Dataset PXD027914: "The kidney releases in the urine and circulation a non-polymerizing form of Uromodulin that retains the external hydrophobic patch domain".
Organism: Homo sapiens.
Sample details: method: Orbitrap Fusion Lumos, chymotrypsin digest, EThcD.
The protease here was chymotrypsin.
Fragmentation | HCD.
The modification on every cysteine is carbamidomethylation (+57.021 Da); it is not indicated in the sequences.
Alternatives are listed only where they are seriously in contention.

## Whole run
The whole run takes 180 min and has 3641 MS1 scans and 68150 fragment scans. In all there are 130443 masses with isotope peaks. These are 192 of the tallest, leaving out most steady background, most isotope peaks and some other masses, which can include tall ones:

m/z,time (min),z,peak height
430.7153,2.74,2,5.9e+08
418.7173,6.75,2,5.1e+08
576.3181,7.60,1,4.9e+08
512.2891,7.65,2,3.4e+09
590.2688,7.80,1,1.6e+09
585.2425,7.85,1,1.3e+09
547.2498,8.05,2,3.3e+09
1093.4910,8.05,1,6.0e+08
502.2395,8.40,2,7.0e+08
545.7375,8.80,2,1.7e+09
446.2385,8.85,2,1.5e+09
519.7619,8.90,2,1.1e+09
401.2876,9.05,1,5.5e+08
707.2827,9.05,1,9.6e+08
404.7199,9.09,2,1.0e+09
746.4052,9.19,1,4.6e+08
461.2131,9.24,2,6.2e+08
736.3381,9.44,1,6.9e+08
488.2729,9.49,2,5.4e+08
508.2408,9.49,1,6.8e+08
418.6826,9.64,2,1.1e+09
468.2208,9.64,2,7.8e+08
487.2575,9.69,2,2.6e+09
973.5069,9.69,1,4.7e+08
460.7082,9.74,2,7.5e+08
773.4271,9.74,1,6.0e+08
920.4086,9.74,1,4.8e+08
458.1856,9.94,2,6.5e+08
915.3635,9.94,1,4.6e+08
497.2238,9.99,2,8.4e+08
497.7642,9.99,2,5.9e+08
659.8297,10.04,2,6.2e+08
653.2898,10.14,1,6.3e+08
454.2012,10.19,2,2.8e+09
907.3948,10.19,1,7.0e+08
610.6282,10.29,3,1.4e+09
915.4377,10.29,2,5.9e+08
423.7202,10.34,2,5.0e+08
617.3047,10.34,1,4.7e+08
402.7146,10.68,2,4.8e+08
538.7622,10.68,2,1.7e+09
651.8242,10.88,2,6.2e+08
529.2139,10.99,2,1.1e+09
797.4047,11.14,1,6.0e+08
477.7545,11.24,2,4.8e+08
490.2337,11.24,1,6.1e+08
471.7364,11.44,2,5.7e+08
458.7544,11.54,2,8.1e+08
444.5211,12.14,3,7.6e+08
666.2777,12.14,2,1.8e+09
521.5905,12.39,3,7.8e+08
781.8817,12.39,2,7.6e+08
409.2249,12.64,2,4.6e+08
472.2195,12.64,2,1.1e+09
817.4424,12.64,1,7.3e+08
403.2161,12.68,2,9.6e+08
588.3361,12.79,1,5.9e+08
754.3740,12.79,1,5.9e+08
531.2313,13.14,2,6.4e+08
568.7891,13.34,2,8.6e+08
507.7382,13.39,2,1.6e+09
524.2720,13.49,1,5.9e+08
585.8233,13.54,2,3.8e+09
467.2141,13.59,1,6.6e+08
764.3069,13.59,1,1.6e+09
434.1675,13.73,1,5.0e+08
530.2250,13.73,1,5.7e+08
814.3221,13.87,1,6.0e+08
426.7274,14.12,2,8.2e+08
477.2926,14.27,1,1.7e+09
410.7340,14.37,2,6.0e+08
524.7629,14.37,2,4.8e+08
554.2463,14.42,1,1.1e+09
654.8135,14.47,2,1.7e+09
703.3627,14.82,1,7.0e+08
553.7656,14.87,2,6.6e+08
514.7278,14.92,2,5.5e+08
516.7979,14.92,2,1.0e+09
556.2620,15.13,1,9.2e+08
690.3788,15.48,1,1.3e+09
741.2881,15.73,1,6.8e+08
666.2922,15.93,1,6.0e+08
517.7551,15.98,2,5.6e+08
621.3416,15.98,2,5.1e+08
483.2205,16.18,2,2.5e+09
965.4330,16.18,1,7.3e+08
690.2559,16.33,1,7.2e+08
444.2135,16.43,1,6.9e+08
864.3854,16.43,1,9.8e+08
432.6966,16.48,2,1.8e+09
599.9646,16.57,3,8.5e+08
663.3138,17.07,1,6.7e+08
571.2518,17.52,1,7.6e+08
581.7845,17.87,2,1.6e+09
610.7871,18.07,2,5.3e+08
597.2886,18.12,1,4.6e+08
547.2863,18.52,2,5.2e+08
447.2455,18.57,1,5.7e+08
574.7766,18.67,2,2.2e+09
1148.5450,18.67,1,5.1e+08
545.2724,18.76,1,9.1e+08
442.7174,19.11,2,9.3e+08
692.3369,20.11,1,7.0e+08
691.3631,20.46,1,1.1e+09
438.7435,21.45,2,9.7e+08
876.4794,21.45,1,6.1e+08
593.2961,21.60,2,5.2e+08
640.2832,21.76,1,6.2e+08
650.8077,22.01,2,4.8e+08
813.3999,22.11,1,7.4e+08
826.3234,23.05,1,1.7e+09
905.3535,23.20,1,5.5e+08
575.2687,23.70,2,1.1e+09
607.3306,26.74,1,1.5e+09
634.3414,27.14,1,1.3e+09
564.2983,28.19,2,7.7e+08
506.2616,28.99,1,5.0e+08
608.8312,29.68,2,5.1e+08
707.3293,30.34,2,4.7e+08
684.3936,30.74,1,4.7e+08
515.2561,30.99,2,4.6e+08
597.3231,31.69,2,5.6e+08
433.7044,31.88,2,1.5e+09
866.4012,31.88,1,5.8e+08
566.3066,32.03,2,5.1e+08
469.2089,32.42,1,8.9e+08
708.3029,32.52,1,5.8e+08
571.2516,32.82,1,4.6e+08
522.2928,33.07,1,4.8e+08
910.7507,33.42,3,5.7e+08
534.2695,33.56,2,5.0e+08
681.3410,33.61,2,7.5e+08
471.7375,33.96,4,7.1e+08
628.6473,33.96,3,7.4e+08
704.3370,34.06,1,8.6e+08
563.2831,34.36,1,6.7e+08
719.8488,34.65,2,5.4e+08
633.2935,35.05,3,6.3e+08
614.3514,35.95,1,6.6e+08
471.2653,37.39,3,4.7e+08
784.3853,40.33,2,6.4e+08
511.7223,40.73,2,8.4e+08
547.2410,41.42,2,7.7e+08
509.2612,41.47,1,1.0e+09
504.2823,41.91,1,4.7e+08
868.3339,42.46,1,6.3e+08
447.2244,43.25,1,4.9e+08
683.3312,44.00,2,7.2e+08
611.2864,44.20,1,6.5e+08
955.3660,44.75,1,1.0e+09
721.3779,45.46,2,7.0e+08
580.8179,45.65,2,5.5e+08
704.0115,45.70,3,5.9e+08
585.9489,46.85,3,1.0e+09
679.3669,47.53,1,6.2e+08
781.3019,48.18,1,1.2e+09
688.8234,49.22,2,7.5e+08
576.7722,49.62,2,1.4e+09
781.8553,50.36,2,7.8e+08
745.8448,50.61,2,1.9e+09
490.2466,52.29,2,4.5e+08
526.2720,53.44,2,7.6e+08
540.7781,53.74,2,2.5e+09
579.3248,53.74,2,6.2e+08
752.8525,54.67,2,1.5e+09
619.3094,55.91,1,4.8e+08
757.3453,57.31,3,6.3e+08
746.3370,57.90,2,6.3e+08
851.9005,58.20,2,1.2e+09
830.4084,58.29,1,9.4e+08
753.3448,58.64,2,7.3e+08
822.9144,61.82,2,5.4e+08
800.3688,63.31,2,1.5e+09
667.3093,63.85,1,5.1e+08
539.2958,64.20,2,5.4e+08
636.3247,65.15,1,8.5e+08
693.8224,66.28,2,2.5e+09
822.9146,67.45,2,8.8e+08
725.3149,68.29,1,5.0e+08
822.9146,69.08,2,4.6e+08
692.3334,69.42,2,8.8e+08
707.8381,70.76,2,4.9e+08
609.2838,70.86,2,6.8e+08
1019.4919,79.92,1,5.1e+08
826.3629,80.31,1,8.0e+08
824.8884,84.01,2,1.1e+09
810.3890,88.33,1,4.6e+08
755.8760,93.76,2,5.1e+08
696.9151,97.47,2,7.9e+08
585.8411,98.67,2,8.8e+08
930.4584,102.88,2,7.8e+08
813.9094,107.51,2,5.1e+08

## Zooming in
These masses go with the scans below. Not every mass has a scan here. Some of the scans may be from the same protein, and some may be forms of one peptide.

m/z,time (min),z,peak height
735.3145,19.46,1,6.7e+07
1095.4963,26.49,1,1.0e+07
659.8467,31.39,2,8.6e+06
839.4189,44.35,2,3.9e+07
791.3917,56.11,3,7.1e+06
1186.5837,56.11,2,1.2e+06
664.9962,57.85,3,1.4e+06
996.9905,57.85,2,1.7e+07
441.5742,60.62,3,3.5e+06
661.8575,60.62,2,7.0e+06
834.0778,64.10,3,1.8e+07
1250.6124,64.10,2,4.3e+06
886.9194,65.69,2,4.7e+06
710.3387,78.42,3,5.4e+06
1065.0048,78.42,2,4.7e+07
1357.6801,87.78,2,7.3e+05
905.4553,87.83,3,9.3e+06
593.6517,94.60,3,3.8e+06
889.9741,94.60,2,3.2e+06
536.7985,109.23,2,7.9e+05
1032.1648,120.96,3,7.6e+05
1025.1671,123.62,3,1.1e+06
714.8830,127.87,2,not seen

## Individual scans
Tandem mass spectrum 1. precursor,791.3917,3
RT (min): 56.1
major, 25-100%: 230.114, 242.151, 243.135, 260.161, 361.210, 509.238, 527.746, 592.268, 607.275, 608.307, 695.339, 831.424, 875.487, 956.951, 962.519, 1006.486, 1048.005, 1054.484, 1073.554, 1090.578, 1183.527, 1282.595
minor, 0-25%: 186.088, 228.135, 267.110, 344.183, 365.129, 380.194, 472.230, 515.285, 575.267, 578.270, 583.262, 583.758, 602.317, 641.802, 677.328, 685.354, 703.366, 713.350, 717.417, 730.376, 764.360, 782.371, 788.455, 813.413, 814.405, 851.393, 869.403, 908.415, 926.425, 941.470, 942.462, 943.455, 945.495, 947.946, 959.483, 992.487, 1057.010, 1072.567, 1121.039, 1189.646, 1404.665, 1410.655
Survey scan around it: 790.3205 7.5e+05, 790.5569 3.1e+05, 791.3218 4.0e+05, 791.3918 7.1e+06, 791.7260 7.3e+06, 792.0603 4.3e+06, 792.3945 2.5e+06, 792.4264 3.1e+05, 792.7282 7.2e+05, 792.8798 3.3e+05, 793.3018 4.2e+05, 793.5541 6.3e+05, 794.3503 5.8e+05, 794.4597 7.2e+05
Ions assigned: int. GQ at 186.088 | int. VQ at 228.135 | int. TQ at 230.114 | y(2)-18 at 242.151 | b(2) at 243.135 | y(2) at 260.161 | int. EH at 267.110 | y(3)-17 at 344.183 | y(3) at 361.210 | b(3) at 380.194 | b(4) at 509.238 | b(10)^2 at 527.746 | b(11)-18^2 at 583.262 | b(11)-17^2 at 583.758 | b(11)^2 at 592.268 | b(5) at 608.307 | b(12)^2 at 641.802 | b(6)-18 at 677.328 | b(6) at 695.339 | y(6) at 717.417 | b(7)-18 at 764.360 | b(7) at 782.371 | y(7) at 788.455 | b(8)-18 at 851.393 | b(8) at 869.403 | y(8) at 875.487 | b(9)-18 at 908.415 | b(9) at 926.425 | y(9)-17 at 945.495 | b(18)-18^2 at 947.946 | b(18)^2 at 956.951 | y(9) at 962.519 | b(19)^2 at 1006.486 | b(20)-18^2 at 1048.005 | b(10) at 1054.484 | b(20)^2 at 1057.010 | y(10)-18 at 1072.567 | y(10)-17 at 1073.554 | y(10) at 1090.578 | b(21)^2 at 1121.039 | b(11) at 1183.527 | y(11) at 1189.646 | b(12) at 1282.595 | b(13) at 1410.655
Sequence: IEHEVSSSGQEVQSSAKEVTQL (prob. 0.99)
Protein: Keratin, type I cytoskeletal 9 (KRT9, P35527) (or a close relative), a common contaminant

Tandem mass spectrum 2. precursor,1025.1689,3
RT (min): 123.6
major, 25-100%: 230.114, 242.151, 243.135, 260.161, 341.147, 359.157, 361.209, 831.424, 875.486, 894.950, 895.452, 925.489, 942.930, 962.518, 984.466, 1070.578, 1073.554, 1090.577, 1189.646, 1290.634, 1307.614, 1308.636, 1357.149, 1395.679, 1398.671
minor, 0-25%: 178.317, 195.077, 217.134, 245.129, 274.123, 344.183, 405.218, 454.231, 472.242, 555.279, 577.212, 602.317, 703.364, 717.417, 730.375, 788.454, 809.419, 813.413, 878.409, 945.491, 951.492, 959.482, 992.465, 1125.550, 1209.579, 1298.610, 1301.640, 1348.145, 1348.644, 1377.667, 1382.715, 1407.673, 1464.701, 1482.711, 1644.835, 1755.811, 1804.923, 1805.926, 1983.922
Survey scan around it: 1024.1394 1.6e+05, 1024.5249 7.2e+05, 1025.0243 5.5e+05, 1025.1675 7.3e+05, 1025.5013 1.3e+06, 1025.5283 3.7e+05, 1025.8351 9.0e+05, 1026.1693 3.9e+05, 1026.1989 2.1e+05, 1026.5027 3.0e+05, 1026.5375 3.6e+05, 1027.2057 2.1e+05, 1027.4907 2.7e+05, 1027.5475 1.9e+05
Compared with scan 1, the neutral mass is about 701.33 Da heavier. Shared peaks include that scan's y(2), y(3), y(6), y(7), y(8), y(9), y(10) and y(11). Shifted by that mass, divided by the ion's charge: that scan's b(10) to 1755.811 (b(16) here), b(10)^2 to 878.409 (b(16)^2 here), b(11)^2 to 942.930 (b(17)^2 here), b(12) to 1983.922 (b(18) here), b(12)^2 to 992.465 (b(18)^2 here).
Ions assigned: int. TQ at 230.114 | y(2)-18 at 242.151 | y(2)-17 at 243.135 | y(2) at 260.161 | b(3)-18 at 341.147 | y(3)-17 at 344.183 | b(3) at 359.157 | y(3) at 361.209 | b(4)-18 at 454.231 | b(4) at 472.242 | b(5)-18 at 555.279 | y(6) at 717.417 | y(7) at 788.454 | y(8) at 875.486 | b(16)^2 at 878.409 | b(17)^2 at 942.930 | y(9)-17 at 945.491 | y(9) at 962.518 | b(18)^2 at 992.465 | y(10)-17 at 1073.554 | y(10) at 1090.577 | y(11) at 1189.646 | b(10) at 1209.579 | b(11)-18 at 1290.634 | b(24)-18^2 at 1298.610 | y(24)^2 at 1301.640 | b(24)^2 at 1307.614 | b(11) at 1308.636 | b(25)-18^2 at 1348.145 | b(25)-17^2 at 1348.644 | b(25)^2 at 1357.149 | b(12)-18 at 1377.667 | b(12) at 1395.679 | b(26)-18^2 at 1398.671 | b(26)^2 at 1407.673 | b(13)-18 at 1464.701 | b(13) at 1482.711 | b(16) at 1755.811 | b(18) at 1983.922
Sequence: ETQITQIEHEVSSSGQ(deam)EVQSSAKEVTQL (prob. 0.95)
Protein: Keratin, type I cytoskeletal 9 (KRT9, P35527) (or a close relative), a common contaminant

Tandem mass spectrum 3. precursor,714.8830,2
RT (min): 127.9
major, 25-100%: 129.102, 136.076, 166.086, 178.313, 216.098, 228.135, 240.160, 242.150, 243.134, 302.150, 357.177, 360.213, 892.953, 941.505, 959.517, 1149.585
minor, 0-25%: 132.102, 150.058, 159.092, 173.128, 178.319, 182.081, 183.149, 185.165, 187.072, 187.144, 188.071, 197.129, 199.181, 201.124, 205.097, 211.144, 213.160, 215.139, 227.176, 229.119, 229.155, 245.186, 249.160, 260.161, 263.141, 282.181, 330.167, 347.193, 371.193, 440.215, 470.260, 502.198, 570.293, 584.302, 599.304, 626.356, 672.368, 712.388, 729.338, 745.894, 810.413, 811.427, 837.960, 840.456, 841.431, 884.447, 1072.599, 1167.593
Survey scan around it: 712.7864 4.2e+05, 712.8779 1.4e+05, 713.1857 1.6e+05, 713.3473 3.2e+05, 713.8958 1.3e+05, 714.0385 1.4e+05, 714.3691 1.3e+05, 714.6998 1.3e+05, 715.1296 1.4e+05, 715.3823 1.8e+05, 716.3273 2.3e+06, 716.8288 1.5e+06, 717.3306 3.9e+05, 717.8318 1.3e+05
Ions assigned: y(1) at 132.102 | b(2) at 228.135 | y(2)-18 at 242.150 | y(2)-17 at 243.134 | y(2) at 260.161 | y(3)-17 at 330.167 | y(3) at 347.193 | b(3) at 357.177 | int. QEL at 371.193 | b(4) at 470.260 | b(5) at 599.304 | b(6) at 712.388 | b(7) at 841.431 | y(9) at 1072.599
Sequence: VQELEIELQSQL (prob. 0.99)
Protein: Keratin, type I cytoskeletal 9 (KRT9, P35527) (or a close relative), a common contaminant

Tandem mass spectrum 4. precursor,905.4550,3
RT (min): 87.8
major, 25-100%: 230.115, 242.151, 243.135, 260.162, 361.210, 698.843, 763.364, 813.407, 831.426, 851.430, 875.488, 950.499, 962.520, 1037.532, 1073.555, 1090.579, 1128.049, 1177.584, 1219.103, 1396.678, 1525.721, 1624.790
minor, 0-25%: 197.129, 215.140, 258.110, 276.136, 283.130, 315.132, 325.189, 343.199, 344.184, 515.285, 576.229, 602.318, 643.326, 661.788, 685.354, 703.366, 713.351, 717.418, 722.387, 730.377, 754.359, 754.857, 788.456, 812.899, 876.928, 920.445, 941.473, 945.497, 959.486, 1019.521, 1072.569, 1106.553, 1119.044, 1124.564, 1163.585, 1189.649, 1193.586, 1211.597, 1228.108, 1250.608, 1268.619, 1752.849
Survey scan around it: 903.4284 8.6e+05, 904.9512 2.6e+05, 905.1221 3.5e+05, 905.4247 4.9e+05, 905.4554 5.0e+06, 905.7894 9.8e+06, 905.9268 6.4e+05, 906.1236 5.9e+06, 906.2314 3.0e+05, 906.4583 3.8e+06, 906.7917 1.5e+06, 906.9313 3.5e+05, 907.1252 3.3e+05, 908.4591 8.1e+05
Against scan 1, the neutral mass is about 342.19 Da heavier. Recurring here: that scan's y(2), y(3), y(6), y(7), y(8), y(9), y(10) and y(11). Moved by the same mass: scan 1's b(3) to 722.387 (b(6) here), b(4) to 851.430 (b(7) here), b(5) to 950.499 (b(8) here), b(6) to 1037.532 (b(9) here), b(7) to 1124.564 (b(10) here).
Ions assigned: b(2)-18 at 197.129 | b(2) at 215.140 | int. TQ at 230.115 | y(2)-18 at 242.151 | y(2)-17 at 243.135 | int. QE at 258.110 | y(2) at 260.162 | int. GQE at 315.132 | b(3)-18 at 325.189 | b(3) at 343.199 | y(3)-17 at 344.184 | y(3) at 361.210 | b(13)^2 at 698.843 | y(6) at 717.418 | b(6) at 722.387 | b(14)-18^2 at 754.359 | b(14)-17^2 at 754.857 | b(14)^2 at 763.364 | y(7) at 788.456 | b(15)^2 at 812.899 | b(15)^2+i at 813.407 | b(7) at 851.430 | y(8) at 875.488 | b(16)^2 at 876.928 | b(17)^2 at 920.445 | y(9)-17 at 945.497 | b(8) at 950.499 | y(9) at 962.520 | b(9)-18 at 1019.521 | b(9) at 1037.532 | y(10)-18 at 1072.569 | y(10)-17 at 1073.555 | y(10) at 1090.579 | b(10)-18 at 1106.553 | b(21)-18^2 at 1119.044 | b(10) at 1124.564 | b(21)^2 at 1128.049 | b(22)^2 at 1177.584 | y(11) at 1189.649 | b(11)-18 at 1193.586 | b(11) at 1211.597 | b(23)-18^2 at 1219.103 | b(23)^2 at 1228.108 | y(23)^2 at 1250.608 | b(12) at 1268.619 | b(13) at 1396.678 | b(14) at 1525.721 | b(15) at 1624.790 | b(16) at 1752.849
Sequence: ITQIEHEVSSSGQEVQSSAKEVTQL (prob. 0.99)
Protein: Keratin, type I cytoskeletal 9 (KRT9, P35527) (or a close relative), a common contaminant

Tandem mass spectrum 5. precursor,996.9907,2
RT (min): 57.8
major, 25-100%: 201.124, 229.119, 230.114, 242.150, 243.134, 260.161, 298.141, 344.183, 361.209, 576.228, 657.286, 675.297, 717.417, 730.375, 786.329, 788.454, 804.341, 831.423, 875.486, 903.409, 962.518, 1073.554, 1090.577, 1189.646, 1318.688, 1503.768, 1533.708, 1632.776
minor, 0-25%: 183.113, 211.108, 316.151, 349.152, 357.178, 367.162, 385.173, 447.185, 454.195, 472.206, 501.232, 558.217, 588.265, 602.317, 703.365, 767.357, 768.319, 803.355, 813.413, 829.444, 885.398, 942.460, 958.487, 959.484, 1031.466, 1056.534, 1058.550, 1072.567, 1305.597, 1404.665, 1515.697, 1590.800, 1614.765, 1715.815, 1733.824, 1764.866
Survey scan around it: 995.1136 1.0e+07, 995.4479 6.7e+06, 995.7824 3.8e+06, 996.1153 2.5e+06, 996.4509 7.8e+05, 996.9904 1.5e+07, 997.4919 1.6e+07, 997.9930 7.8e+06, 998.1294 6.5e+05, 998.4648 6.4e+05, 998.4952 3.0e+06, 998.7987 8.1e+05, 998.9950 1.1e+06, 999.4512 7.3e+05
Relative to scan 1, the neutral mass is about 379.19 Da lighter. The peaks in common include that scan's y(2), y(3), y(6), y(7), y(8), y(9), y(10) and y(11). Shifted by that mass: scan 1's b(5) to 229.119 (b(2) here), b(6) to 316.151 (b(3) here), b(10) to 675.297 (b(7) here), b(11) to 804.341 (b(8) here), b(12) to 903.409 (b(9) here).
Ions assigned: a(2) at 201.124 | b(2)-18 at 211.108 | b(2) at 229.119 | int. TQ at 230.114 | y(2)-18 at 242.150 | y(2)-17 at 243.134 | y(2) at 260.161 | b(3)-18 at 298.141 | b(3) at 316.151 | y(3)-17 at 344.183 | int. QEV at 357.178 | y(3) at 361.209 | b(4)-18 at 385.173 | b(5)-18 at 472.206 | b(7)-18 at 657.286 | b(7) at 675.297 | y(6) at 717.417 | b(15)^2 at 767.357 | b(8)-18 at 786.329 | y(7) at 788.454 | b(8) at 804.341 | y(8) at 875.486 | b(9)-18 at 885.398 | b(9) at 903.409 | y(9) at 962.518 | b(10) at 1031.466 | y(10)-18 at 1072.567 | y(10)-17 at 1073.554 | y(10) at 1090.577 | y(11) at 1189.646 | y(12) at 1318.688 | b(14) at 1404.665 | y(14) at 1503.768 | b(15)-18 at 1515.697 | b(15) at 1533.708 | y(15) at 1590.800 | b(16)-18 at 1614.765 | b(16) at 1632.776 | b(17)-18 at 1715.815 | b(17) at 1733.824 | y(17) at 1764.866
Sequence: EVSSSGQEVQSSAKEVTQL (prob. 0.99)
Protein: Keratin, type I cytoskeletal 9 (KRT9, P35527) (or a close relative), a common contaminant

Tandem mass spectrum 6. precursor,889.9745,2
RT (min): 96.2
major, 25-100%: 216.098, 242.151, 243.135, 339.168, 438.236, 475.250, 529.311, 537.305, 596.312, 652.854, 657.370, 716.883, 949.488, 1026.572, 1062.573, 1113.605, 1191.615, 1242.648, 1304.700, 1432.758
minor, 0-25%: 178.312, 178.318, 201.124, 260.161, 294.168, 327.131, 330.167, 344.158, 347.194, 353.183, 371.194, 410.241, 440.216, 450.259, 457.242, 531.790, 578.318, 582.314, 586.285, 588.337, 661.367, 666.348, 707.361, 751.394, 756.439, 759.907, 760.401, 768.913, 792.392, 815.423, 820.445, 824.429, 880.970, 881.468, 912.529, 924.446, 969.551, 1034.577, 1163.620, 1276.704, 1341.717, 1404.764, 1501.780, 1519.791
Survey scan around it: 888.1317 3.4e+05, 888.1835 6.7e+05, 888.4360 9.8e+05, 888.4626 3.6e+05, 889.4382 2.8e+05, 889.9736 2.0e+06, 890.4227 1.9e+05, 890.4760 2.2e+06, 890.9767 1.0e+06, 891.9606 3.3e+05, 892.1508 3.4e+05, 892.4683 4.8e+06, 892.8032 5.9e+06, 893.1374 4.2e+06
Relative to scan 3, the neutral mass is about 350.18 Da heavier. Shared peaks include scan 3's y(2) and y(3). Shifted by that mass: scan 3's b(2) to 578.318 (b(5) here), b(3) to 707.361 (b(6) here), b(4) to 820.445 (b(7) here), b(5) to 949.488 (b(8) here), b(6) to 1062.573 (b(9) here).
Ions assigned: int. QS at 216.098 | y(2)-18 at 242.151 | y(2)-17 at 243.135 | y(2) at 260.161 | b(2) at 294.168 | y(3)-17 at 330.167 | int. QSQ at 344.158 | y(3) at 347.194 | int. QEL-18 at 353.183 | int. QEL at 371.194 | b(4) at 450.259 | y(4)-18 at 457.242 | y(4) at 475.250 | b(9)^2 at 531.790 | b(5) at 578.318 | y(5) at 588.337 | b(10)^2 at 596.312 | b(11)^2 at 652.854 | b(6) at 707.361 | b(12)^2 at 716.883 | b(13)-18^2 at 751.394 | b(13)^2 at 760.401 | b(14)-18^2 at 815.423 | b(7) at 820.445 | b(14)^2 at 824.429 | precursor-18^2 at 880.970 | precursor-17^2 at 881.468 | b(8) at 949.488 | a(9) at 1034.577 | b(9) at 1062.573 | a(10) at 1163.620 | b(10) at 1191.615 | a(11) at 1276.704 | b(11) at 1304.700 | a(12) at 1404.764 | b(12) at 1432.758 | b(13)-18 at 1501.780 | b(13) at 1519.791
Sequence: RHGVQELEIELQSQL (prob. 0.99)
Protein: Keratin, type I cytoskeletal 9 (KRT9, P35527) (or a close relative), a common contaminant

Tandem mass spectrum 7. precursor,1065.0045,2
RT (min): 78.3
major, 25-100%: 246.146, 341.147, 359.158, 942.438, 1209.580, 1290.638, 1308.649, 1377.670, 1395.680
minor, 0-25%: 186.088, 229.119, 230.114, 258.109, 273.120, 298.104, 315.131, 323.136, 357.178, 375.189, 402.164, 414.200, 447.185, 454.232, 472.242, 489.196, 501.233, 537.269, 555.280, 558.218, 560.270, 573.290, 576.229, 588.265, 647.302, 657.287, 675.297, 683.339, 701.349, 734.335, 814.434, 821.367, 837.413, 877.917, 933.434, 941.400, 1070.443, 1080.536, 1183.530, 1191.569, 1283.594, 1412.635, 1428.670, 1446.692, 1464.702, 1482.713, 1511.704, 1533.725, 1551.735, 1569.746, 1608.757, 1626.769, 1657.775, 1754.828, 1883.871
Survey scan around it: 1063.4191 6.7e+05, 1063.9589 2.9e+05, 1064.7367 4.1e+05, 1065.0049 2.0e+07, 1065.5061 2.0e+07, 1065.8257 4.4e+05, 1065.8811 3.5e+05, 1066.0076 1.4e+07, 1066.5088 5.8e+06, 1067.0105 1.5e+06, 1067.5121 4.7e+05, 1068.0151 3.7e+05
Against scan 2, this peptide measures about 944.49 Da lighter. Recurring here: scan 2's b(3), b(4), b(10), b(11), b(12) and b(13).
Ions assigned: int. GQ at 186.088 | y(2)-17 at 229.119 | int. TQ at 230.114 | y(2) at 246.146 | int. QE at 258.109 | int. SGQ at 273.120 | int. GQE at 315.131 | b(3)-18 at 341.147 | y(3)-18 at 357.178 | b(3) at 359.158 | y(3) at 375.189 | int. SGQE at 402.164 | int. GQEV at 414.200 | b(4)-18 at 454.232 | b(4) at 472.242 | b(5)-18 at 555.280 | y(5) at 560.270 | b(5) at 573.290 | y(6) at 647.302 | b(6)-18 at 683.339 | b(6) at 701.349 | y(7) at 734.335 | b(7) at 814.434 | y(8) at 821.367 | b(16)^2 at 877.917 | b(17)-18^2 at 933.434 | b(17)^2 at 942.438 | b(9) at 1080.536 | b(10)-18 at 1191.569 | b(10) at 1209.580 | b(11)-18 at 1290.638 | b(11) at 1308.649 | b(12)-18 at 1377.670 | b(12) at 1395.680 | y(13) at 1428.670 | b(13)-18 at 1464.702 | b(13) at 1482.713 | b(14)-18 at 1551.735 | b(14) at 1569.746 | b(15)-18 at 1608.757 | b(15) at 1626.769 | y(15) at 1657.775 | b(16) at 1754.828 | b(17) at 1883.871
Sequence: ETQITQIEHEVSSSGQEVQ (prob. 0.99)
Protein: Keratin, type I cytoskeletal 9 (KRT9, P35527) (or a close relative), a common contaminant

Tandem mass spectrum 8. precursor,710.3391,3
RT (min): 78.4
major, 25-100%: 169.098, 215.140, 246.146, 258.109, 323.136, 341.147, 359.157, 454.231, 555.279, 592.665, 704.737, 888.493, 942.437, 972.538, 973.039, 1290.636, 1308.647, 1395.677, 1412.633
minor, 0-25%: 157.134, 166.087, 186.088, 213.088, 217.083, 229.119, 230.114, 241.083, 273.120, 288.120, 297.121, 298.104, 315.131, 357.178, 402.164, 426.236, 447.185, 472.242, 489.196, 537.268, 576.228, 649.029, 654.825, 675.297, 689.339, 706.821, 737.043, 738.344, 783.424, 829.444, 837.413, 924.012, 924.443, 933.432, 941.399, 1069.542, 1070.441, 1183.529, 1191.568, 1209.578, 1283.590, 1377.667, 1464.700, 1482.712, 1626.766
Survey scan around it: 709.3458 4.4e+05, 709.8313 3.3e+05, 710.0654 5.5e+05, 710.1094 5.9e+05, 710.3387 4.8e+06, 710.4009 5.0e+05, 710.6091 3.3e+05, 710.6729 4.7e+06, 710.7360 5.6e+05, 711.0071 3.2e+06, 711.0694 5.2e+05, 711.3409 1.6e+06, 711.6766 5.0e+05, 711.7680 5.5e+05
Same neutral mass as scan 7, in a different charge state and at about the same time. Recurring here: scan 7's b(4), b(10), b(11), b(12), b(13), b(15), b(17)^2 and y(2).
Ions assigned: int. GQ at 186.088 | b(2)-18 at 213.088 | int. IT at 215.140 | y(2)-17 at 229.119 | int. TQ at 230.114 | y(2) at 246.146 | int. QE at 258.109 | int. SGQ at 273.120 | int. GQE-18 at 297.121 | int. GQE at 315.131 | b(3)-18 at 341.147 | y(3)-18 at 357.178 | b(3) at 359.157 | int. SGQE at 402.164 | b(4)-18 at 454.231 | b(4) at 472.242 | b(5)-18 at 555.279 | b(11)^2 at 654.825 | b(12)-18^2 at 689.339 | b(17)-18^2 at 933.432 | b(17)^2 at 942.437 | b(10)-18 at 1191.568 | b(10) at 1209.578 | b(11)-18 at 1290.636 | b(11) at 1308.647 | b(12)-18 at 1377.667 | b(12) at 1395.677 | b(13)-18 at 1464.700 | b(13) at 1482.712 | b(15) at 1626.766
Sequence: ETQITQIEHEVSSSGQEVQ (prob. 0.90)
Protein: Keratin, type I cytoskeletal 9 (KRT9, P35527) (or a close relative), a common contaminant

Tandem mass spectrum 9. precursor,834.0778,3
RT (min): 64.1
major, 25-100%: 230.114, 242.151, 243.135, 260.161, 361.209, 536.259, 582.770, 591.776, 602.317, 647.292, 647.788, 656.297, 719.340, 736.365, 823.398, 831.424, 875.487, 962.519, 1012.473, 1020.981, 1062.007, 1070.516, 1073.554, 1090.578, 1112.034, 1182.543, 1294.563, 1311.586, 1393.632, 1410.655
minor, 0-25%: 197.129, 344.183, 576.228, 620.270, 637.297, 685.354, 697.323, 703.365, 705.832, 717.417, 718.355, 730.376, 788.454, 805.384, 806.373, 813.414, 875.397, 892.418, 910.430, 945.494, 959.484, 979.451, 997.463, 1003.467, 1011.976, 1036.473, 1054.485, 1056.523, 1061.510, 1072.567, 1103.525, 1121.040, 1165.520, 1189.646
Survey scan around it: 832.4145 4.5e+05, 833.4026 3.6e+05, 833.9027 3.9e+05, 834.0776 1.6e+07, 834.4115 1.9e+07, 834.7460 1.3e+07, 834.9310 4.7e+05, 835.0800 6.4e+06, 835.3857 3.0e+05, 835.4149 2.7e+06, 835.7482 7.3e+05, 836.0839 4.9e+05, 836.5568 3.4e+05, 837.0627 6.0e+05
Compared with scan 1, the neutral mass is about 128.06 Da heavier. Recurring here: that scan's y(2), y(3), y(6), y(7), y(8), y(9), y(10) and y(11). Shifted by that mass: that scan's b(4) to 637.297 (b(5) here), b(5) to 736.365 (b(6) here), b(6) to 823.398 (b(7) here), b(7) to 910.430 (b(8) here), b(8) to 997.463 (b(9) here).
Ions assigned: int. TQ at 230.114 | b(2) at 242.151 | y(2)-17 at 243.135 | y(2) at 260.161 | y(3)-17 at 344.183 | y(3) at 361.209 | b(11)-18^2 at 582.770 | b(11)^2 at 591.776 | b(5)-17 at 620.270 | b(5) at 637.297 | b(12)-18^2 at 647.292 | b(12)-17^2 at 647.788 | b(12)^2 at 656.297 | b(13)-17^2 at 697.323 | b(13)^2 at 705.832 | y(6) at 717.417 | b(6)-18 at 718.355 | b(6)-17 at 719.340 | b(6) at 736.365 | y(7) at 788.454 | b(7)-18 at 805.384 | b(7)-17 at 806.373 | b(7) at 823.398 | y(8) at 875.487 | b(17)^2 at 892.418 | b(8) at 910.430 | y(9)-17 at 945.494 | y(9) at 962.519 | b(9)-18 at 979.451 | b(9) at 997.463 | b(19)-18^2 at 1011.976 | b(19)-17^2 at 1012.473 | b(19)^2 at 1020.981 | b(10)-18 at 1036.473 | b(10) at 1054.485 | y(20)-18^2 at 1056.523 | b(20)-18^2 at 1061.510 | b(20)-17^2 at 1062.007 | b(20)^2 at 1070.516 | y(10)-18 at 1072.567 | y(10)-17 at 1073.554 | y(10) at 1090.578 | b(21)-18^2 at 1112.034 | b(21)^2 at 1121.040 | b(11)-17 at 1165.520 | b(11) at 1182.543 | y(11) at 1189.646 | b(12)-17 at 1294.563 | b(12) at 1311.586 | b(13)-17 at 1393.632 | b(13) at 1410.655
Sequence: QIEHEVSSSGQEVQSSAKEVTQL (prob. 0.99)
Protein: Keratin, type I cytoskeletal 9 (KRT9, P35527) (or a close relative), a common contaminant

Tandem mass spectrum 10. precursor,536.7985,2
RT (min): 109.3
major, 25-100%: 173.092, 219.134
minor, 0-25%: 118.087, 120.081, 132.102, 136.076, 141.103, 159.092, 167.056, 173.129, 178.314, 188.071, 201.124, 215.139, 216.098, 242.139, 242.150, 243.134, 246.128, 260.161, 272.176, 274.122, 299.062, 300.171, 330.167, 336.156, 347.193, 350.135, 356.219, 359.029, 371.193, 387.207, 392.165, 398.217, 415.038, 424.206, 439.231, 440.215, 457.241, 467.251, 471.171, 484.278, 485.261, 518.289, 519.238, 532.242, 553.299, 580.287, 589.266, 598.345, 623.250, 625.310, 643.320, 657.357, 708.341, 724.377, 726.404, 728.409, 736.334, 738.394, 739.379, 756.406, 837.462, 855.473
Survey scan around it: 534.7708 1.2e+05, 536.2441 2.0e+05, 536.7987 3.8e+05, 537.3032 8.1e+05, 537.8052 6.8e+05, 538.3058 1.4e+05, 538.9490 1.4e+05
Against scan 3, the neutral mass is about 356.17 Da lighter. The peaks in common include that scan's y(1), y(2) and y(3). Shifted by that mass: that scan's b(5) to 243.134 (b(2) here), b(6) to 356.219 (b(3) here), b(7) to 485.261 (b(4) here).
Ions assigned: y(1) at 132.102 | a(2) at 215.139 | y(2)-18 at 242.150 | b(2) at 243.134 | y(2) at 260.161 | y(3)-17 at 330.167 | y(3) at 347.193 | b(3) at 356.219 | y(4)-18 at 457.241 | b(4)-18 at 467.251 | b(4) at 485.261 | b(5) at 598.345 | b(6) at 726.404
Sequence: LEIELQSQL (prob. 0.99)
Protein: Keratin, type I cytoskeletal 9 (KRT9, P35527) (or a close relative), a common contaminant

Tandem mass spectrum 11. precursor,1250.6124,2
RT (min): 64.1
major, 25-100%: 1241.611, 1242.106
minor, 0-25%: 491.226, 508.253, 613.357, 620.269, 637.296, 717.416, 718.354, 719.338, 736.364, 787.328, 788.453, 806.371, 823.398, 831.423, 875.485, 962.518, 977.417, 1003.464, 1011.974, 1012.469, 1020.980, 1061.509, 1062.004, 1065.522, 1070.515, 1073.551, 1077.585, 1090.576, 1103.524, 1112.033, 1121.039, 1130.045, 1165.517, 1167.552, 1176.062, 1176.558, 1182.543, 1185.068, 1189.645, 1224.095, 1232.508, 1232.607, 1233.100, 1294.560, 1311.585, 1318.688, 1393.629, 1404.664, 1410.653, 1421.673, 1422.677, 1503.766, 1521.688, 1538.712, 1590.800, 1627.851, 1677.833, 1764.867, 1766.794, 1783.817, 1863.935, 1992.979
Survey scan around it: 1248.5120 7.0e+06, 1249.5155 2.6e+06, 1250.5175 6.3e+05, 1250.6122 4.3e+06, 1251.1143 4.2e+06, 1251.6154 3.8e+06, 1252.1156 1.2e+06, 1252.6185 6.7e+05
Same neutral mass as scan 9, in a different charge state and at about the same time. The peaks in common include that scan's b(20)^2, b(21)^2, y(6), y(7), y(8), y(9), y(10) and y(11).
Ions assigned: b(4)-17 at 491.226 | b(4) at 508.253 | b(5)-17 at 620.269 | b(5) at 637.296 | y(6) at 717.416 | b(6)-18 at 718.354 | b(6)-17 at 719.338 | b(6) at 736.364 | y(7) at 788.453 | b(7)-17 at 806.371 | b(7) at 823.398 | y(8) at 875.485 | y(9) at 962.518 | b(19)-18^2 at 1011.974 | b(19)-17^2 at 1012.469 | b(19)^2 at 1020.980 | b(20)-18^2 at 1061.509 | b(20)-17^2 at 1062.004 | y(20)^2 at 1065.522 | b(20)^2 at 1070.515 | y(10)-17 at 1073.551 | y(10) at 1090.576 | b(21)-18^2 at 1112.033 | b(21)^2 at 1121.039 | y(21)^2 at 1130.045 | b(11)-17 at 1165.517 | b(22)-18^2 at 1176.062 | b(22)-17^2 at 1176.558 | b(11) at 1182.543 | b(22)^2 at 1185.068 | y(11) at 1189.645 | precursor-18^2 at 1241.611 | precursor-17^2 at 1242.106 | b(12)-17 at 1294.560 | b(12) at 1311.585 | y(12) at 1318.688 | b(13)-17 at 1393.629 | b(13) at 1410.653 | y(14) at 1503.766 | b(14)-17 at 1521.688 | b(14) at 1538.712 | y(15) at 1590.800 | y(16) at 1677.833 | y(17) at 1764.867 | b(17)-17 at 1766.794 | b(17) at 1783.817 | y(18) at 1863.935 | y(19) at 1992.979
Sequence: QIEHEVSSSGQEVQSSAKEVTQL (prob. 0.99)
Protein: Keratin, type I cytoskeletal 9 (KRT9, P35527) (or a close relative), a common contaminant

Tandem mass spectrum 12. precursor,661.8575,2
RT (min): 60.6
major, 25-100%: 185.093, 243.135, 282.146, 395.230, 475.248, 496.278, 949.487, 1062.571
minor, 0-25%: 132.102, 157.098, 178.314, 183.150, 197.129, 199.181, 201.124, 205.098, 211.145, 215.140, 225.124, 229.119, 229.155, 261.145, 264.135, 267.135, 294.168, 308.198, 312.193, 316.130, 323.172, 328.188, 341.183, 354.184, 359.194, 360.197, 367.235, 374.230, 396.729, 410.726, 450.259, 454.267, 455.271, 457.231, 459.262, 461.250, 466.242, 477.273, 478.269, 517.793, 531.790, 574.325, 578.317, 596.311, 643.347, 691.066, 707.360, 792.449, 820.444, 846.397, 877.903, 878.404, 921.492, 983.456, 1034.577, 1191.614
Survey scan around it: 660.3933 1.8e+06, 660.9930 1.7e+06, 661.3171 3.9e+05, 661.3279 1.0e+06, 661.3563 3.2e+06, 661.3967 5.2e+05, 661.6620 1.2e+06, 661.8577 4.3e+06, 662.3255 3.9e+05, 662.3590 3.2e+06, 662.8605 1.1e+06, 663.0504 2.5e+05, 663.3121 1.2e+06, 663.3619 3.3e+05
Compared with scan 6, the neutral mass is about 456.23 Da lighter. Recurring here: scan 6's b(5), b(6), b(7), b(8), b(9), b(9)^2, b(10) and b(10)^2. Shifted by that mass: that scan's y(5) to 132.102 (y(1) here).
Ions assigned: y(1) at 132.102 | int. GV at 157.098 | y(2)-18 at 243.135 | y(2) at 261.145 | b(2) at 294.168 | b(6)^2 at 354.184 | y(3) at 374.230 | b(7)^2 at 410.726 | b(4) at 450.259 | b(8)-18^2 at 466.242 | b(8)^2 at 475.248 | b(9)^2 at 531.790 | b(5) at 578.317 | b(10)^2 at 596.311 | b(6) at 707.360 | a(7) at 792.449 | b(7) at 820.444 | a(8) at 921.492 | b(8) at 949.487 | a(9) at 1034.577 | b(9) at 1062.571 | b(10) at 1191.614
Sequence: RHGVQELEIEL (prob. 0.99)
Protein: Keratin, type I cytoskeletal 9 (KRT9, P35527) (or a close relative), a common contaminant

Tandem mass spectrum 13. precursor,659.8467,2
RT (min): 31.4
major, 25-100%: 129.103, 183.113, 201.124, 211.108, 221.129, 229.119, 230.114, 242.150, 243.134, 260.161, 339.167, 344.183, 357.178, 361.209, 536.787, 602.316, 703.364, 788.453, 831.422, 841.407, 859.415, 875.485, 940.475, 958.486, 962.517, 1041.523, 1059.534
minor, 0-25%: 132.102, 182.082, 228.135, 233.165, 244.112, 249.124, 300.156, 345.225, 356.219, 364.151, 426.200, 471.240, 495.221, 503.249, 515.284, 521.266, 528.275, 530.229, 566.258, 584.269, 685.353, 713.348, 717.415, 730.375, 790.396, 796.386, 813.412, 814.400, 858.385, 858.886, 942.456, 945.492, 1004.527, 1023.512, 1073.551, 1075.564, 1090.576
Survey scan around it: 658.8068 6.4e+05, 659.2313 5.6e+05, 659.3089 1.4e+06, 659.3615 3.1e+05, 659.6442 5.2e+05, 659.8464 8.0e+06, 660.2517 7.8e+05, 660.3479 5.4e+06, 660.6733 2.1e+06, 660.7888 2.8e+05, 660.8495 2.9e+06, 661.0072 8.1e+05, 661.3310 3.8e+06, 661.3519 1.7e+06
Relative to scan 5, this peptide measures about 674.29 Da lighter. Recurring here: scan 5's b(2), y(2), y(3), y(6), y(7), y(8), y(9) and y(10). Moved by the same mass: that scan's b(10) to 357.178 (b(3) here), b(14) to 730.375 (b(7) here), b(15) to 859.415 (b(8) here), b(16) to 958.486 (b(9) here), b(17) to 1059.534 (b(10) here).
Ions assigned: y(1) at 132.102 | a(2) at 201.124 | b(2)-18 at 211.108 | int. VQ at 228.135 | b(2) at 229.119 | int. TQ at 230.114 | y(2)-18 at 242.150 | y(2)-17 at 243.134 | y(2) at 260.161 | b(3)-18 at 339.167 | y(3)-17 at 344.183 | b(3) at 357.178 | y(3) at 361.209 | b(4)-18 at 426.200 | b(10)-18^2 at 521.266 | y(10)-18^2 at 536.787 | b(6)-18 at 584.269 | b(7)-17 at 713.348 | y(6) at 717.415 | b(7) at 730.375 | y(7) at 788.453 | a(8) at 831.422 | b(8)-18 at 841.407 | b(8) at 859.415 | y(8) at 875.485 | b(9)-18 at 940.475 | y(9)-17 at 945.492 | b(9) at 958.486 | y(9) at 962.517 | b(10)-18 at 1041.523 | b(10) at 1059.534 | y(10)-17 at 1073.551 | y(10) at 1090.576
Sequence: EVQSSAKEVTQL (prob. 0.99)
Protein: Keratin, type I cytoskeletal 9 (KRT9, P35527) (or a close relative), a common contaminant

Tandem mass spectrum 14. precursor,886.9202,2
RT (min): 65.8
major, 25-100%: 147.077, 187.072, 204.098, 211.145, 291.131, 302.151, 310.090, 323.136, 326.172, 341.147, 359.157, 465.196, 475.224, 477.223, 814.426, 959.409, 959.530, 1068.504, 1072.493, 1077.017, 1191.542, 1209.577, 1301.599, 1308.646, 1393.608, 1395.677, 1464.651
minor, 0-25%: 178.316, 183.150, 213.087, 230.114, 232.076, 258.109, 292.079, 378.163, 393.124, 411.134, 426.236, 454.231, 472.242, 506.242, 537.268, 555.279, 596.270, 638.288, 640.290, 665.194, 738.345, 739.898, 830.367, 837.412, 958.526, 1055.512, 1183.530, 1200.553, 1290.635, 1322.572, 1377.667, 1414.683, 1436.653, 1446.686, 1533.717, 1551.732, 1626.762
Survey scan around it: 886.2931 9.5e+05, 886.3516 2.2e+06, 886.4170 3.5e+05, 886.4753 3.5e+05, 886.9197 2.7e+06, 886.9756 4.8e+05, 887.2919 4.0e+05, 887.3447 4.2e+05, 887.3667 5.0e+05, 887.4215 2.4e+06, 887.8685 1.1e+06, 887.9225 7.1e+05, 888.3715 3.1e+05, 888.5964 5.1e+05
Relative to scan 7, this peptide measures about 356.17 Da lighter. Recurring here: scan 7's b(3), b(4), b(7), b(10), b(11), b(12) and b(15). Shifted by that mass: scan 7's y(5) to 204.098 (y(2) here), y(6) to 291.131 (y(3) here), y(7) to 378.163 (y(4) here), y(8) to 465.196 (y(5) here), y(13) to 1072.493 (y(10) here).
Ions assigned: y(1) at 147.077 | y(2)-17 at 187.072 | y(2) at 204.098 | b(2)-18 at 213.087 | int. TQ at 230.114 | y(3) at 291.131 | b(3)-18 at 341.147 | b(3) at 359.157 | y(4) at 378.163 | b(4)-18 at 454.231 | y(5) at 465.196 | b(4) at 472.242 | b(5)-18 at 555.279 | b(7) at 814.426 | y(8) at 830.367 | y(9) at 959.409 | y(10) at 1072.493 | y(11)-17 at 1183.530 | y(11) at 1200.553 | b(10) at 1209.577 | b(11)-18 at 1290.635 | y(12) at 1301.599 | b(11) at 1308.646 | b(12)-18 at 1377.667 | b(12) at 1395.677 | y(13) at 1414.683 | b(14)-18 at 1551.732 | b(15) at 1626.762
Sequence: ETQITQIEHEVSSSGQ (prob. 0.99)
Protein: Keratin, type I cytoskeletal 9 (KRT9, P35527) (or a close relative), a common contaminant

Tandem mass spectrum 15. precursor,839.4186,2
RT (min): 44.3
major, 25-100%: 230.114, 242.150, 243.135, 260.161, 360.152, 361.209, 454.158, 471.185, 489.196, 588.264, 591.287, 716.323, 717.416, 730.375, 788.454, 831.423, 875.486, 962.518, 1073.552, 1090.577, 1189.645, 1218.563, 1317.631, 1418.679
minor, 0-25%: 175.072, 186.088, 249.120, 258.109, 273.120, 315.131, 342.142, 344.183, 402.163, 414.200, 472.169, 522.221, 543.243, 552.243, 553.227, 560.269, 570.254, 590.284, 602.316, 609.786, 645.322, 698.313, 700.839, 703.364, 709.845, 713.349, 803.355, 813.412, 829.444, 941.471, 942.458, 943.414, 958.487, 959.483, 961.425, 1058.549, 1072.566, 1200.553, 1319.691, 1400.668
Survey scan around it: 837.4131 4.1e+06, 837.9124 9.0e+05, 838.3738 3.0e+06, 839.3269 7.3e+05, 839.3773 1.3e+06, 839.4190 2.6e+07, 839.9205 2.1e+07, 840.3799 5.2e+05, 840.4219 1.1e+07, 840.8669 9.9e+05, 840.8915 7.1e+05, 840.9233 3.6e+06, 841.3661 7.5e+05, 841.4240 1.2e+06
Relative to scan 5, this peptide measures about 315.14 Da lighter. Recurring here: scan 5's y(2), y(3), y(6), y(7), y(8), y(9), y(10) and y(11). Moved by the same mass: scan 5's b(7) to 360.152 (b(4) here), b(8) to 489.196 (b(5) here), b(9) to 588.264 (b(6) here), b(10) to 716.323 (b(7) here), b(15) to 1218.563 (b(12) here).
Ions assigned: b(2) at 175.072 | int. GQ at 186.088 | int. TQ at 230.114 | y(2)-18 at 242.150 | y(2)-17 at 243.135 | int. QE at 258.109 | y(2) at 260.161 | int. SGQ at 273.120 | int. GQE at 315.131 | b(4)-18 at 342.142 | y(3)-17 at 344.183 | b(4) at 360.152 | y(3) at 361.209 | int. SGQE at 402.163 | int. GQEV at 414.200 | b(5)-18 at 471.185 | b(5)-17 at 472.169 | b(5) at 489.196 | a(6) at 560.269 | b(6)-18 at 570.254 | b(6) at 588.264 | b(12)^2 at 609.786 | b(7)-18 at 698.313 | b(14)-18^2 at 700.839 | b(14)^2 at 709.845 | b(7) at 716.323 | y(6) at 717.416 | y(7) at 788.454 | b(8) at 803.355 | y(8) at 875.486 | b(10)-18 at 943.414 | b(10) at 961.425 | y(9) at 962.518 | y(10)-18 at 1072.566 | y(10)-17 at 1073.552 | y(10) at 1090.577 | y(11) at 1189.645 | b(12)-18 at 1200.553 | b(12) at 1218.563 | b(13) at 1317.631 | b(14)-18 at 1400.668 | b(14) at 1418.679
Sequence: SSGQEVQSSAKEVTQL (prob. 0.99)
Protein: Keratin, type I cytoskeletal 9 (KRT9, P35527) (or a close relative), a common contaminant

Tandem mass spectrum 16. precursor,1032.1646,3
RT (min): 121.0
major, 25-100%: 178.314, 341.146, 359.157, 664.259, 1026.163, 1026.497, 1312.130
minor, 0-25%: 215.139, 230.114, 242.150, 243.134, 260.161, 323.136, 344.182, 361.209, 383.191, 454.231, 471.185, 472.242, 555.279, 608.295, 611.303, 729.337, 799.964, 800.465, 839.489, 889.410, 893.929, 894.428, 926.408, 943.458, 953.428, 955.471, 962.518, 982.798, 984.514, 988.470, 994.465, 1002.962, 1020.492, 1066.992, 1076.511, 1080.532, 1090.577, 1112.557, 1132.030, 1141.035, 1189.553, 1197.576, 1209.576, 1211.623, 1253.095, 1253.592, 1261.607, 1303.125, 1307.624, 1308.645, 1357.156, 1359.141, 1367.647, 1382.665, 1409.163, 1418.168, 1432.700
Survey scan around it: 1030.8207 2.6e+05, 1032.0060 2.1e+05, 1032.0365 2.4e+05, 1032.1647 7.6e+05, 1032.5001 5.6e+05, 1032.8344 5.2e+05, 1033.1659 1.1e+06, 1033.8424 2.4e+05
Relative to scan 2, this peptide measures about 20.99 Da heavier. Recurring here: scan 2's b(3), b(4), b(10), b(11), y(2), y(3), y(9) and y(10). Shifted by that mass, divided by the ion's charge: that scan's b(17)^2 to 953.428, b(18)^2 to 1002.962, b(25)^2 to 1367.647, b(26)^2 to 1418.168, y(24)^2 to 1312.130.
Ions assigned: int. IT at 215.139 | int. TQ at 230.114 | y(2)-18 at 242.150 | y(2)-17 at 243.134 | y(2) at 260.161 | b(3)-18 at 341.146 | y(3)-17 at 344.182 | b(3) at 359.157 | y(3) at 361.209 | b(4)-18 at 454.231 | b(4) at 472.242 | b(5)-18 at 555.279 | y(17)^2 at 893.929 | y(17)^2+i at 894.428 | b(17)^2 at 953.428 | y(26)^3 at 955.471 | y(9) at 962.518 | b(18)^2 at 1002.962 | precursor-18^3 at 1026.163 | precursor-17^3 at 1026.497 | b(19)^2 at 1066.992 | y(20)^2 at 1076.511 | b(9) at 1080.532 | y(10) at 1090.577 | y(21)-18^2 at 1132.030 | y(21)^2 at 1141.035 | y(22)^2 at 1197.576 | b(10) at 1209.576 | y(23)-17^2 at 1253.095 | b(23)^2 at 1253.592 | y(23)^2 at 1261.607 | y(24)-18^2 at 1303.125 | b(11) at 1308.645 | y(24)^2 at 1312.130 | b(25)-17^2 at 1359.141 | b(25)^2 at 1367.647 | b(26)-18^2 at 1409.163 | b(26)^2 at 1418.168 | y(26)^2 at 1432.700
Sequence: ETQITQIEHEVSSSGQEVQSSAKEVTQL and a sodium ion in place of a proton (+21.982 Da), position not fixed by the fragments (prob. 0.90)
Protein: Keratin, type I cytoskeletal 9 (KRT9, P35527) (or a close relative), a common contaminant

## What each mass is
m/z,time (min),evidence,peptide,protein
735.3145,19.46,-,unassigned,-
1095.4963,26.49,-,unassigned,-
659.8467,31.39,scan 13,EVQSSAKEVTQL,"KRT9 (or a close relative), a contaminant"
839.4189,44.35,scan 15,SSGQEVQSSAKEVTQL,"KRT9 (or a close relative), a contaminant"
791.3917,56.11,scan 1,IEHEVSSSGQEVQSSAKEVTQL,"KRT9 (or a close relative), a contaminant"
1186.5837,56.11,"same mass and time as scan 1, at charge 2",IEHEVSSSGQEVQSSAKEVTQL,"KRT9 (or a close relative), a contaminant"
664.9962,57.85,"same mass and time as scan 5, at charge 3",EVSSSGQEVQSSAKEVTQL,"KRT9 (or a close relative), a contaminant"
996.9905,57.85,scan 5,EVSSSGQEVQSSAKEVTQL,"KRT9 (or a close relative), a contaminant"
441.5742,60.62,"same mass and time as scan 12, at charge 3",RHGVQELEIEL,"KRT9 (or a close relative), a contaminant"
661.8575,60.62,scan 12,RHGVQELEIEL,"KRT9 (or a close relative), a contaminant"
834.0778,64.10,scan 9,QIEHEVSSSGQEVQSSAKEVTQL,"KRT9 (or a close relative), a contaminant"
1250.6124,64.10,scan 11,QIEHEVSSSGQEVQSSAKEVTQL,"KRT9 (or a close relative), a contaminant"
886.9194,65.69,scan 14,ETQITQIEHEVSSSGQ,"KRT9 (or a close relative), a contaminant"
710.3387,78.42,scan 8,ETQITQIEHEVSSSGQEVQ,"KRT9 (or a close relative), a contaminant"
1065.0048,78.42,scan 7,ETQITQIEHEVSSSGQEVQ,"KRT9 (or a close relative), a contaminant"
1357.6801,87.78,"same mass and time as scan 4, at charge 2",ITQIEHEVSSSGQEVQSSAKEVTQL,"KRT9 (or a close relative), a contaminant"
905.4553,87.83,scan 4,ITQIEHEVSSSGQEVQSSAKEVTQL,"KRT9 (or a close relative), a contaminant"
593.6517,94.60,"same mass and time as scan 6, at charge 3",RHGVQELEIELQSQL,"KRT9 (or a close relative), a contaminant"
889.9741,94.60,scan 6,RHGVQELEIELQSQL,"KRT9 (or a close relative), a contaminant"
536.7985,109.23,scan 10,LEIELQSQL,"KRT9 (or a close relative), a contaminant"
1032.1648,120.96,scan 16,"ETQITQIEHEVSSSGQEVQSSAKEVTQL plus a sodium ion in place of a proton (+21.982 Da), site not determined","KRT9 (or a close relative), a contaminant"
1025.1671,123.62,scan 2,ETQITQIEHEVSSSGQ(deam)EVQSSAKEVTQL,"KRT9 (or a close relative), a contaminant"
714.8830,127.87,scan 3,VQELEIELQSQL,"KRT9 (or a close relative), a contaminant"

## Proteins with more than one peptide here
- Scans 1, 2, 3, 4, 5, 6, 7, 8, 9, 10, 11, 12, 13, 14, 15 and 16: 13 peptides of Keratin, type I cytoskeletal 9 (KRT9, P35527), a common contaminant. These scans cover residues 346-388 of its 623 residues. 1 of the peptides could also come from a close relative.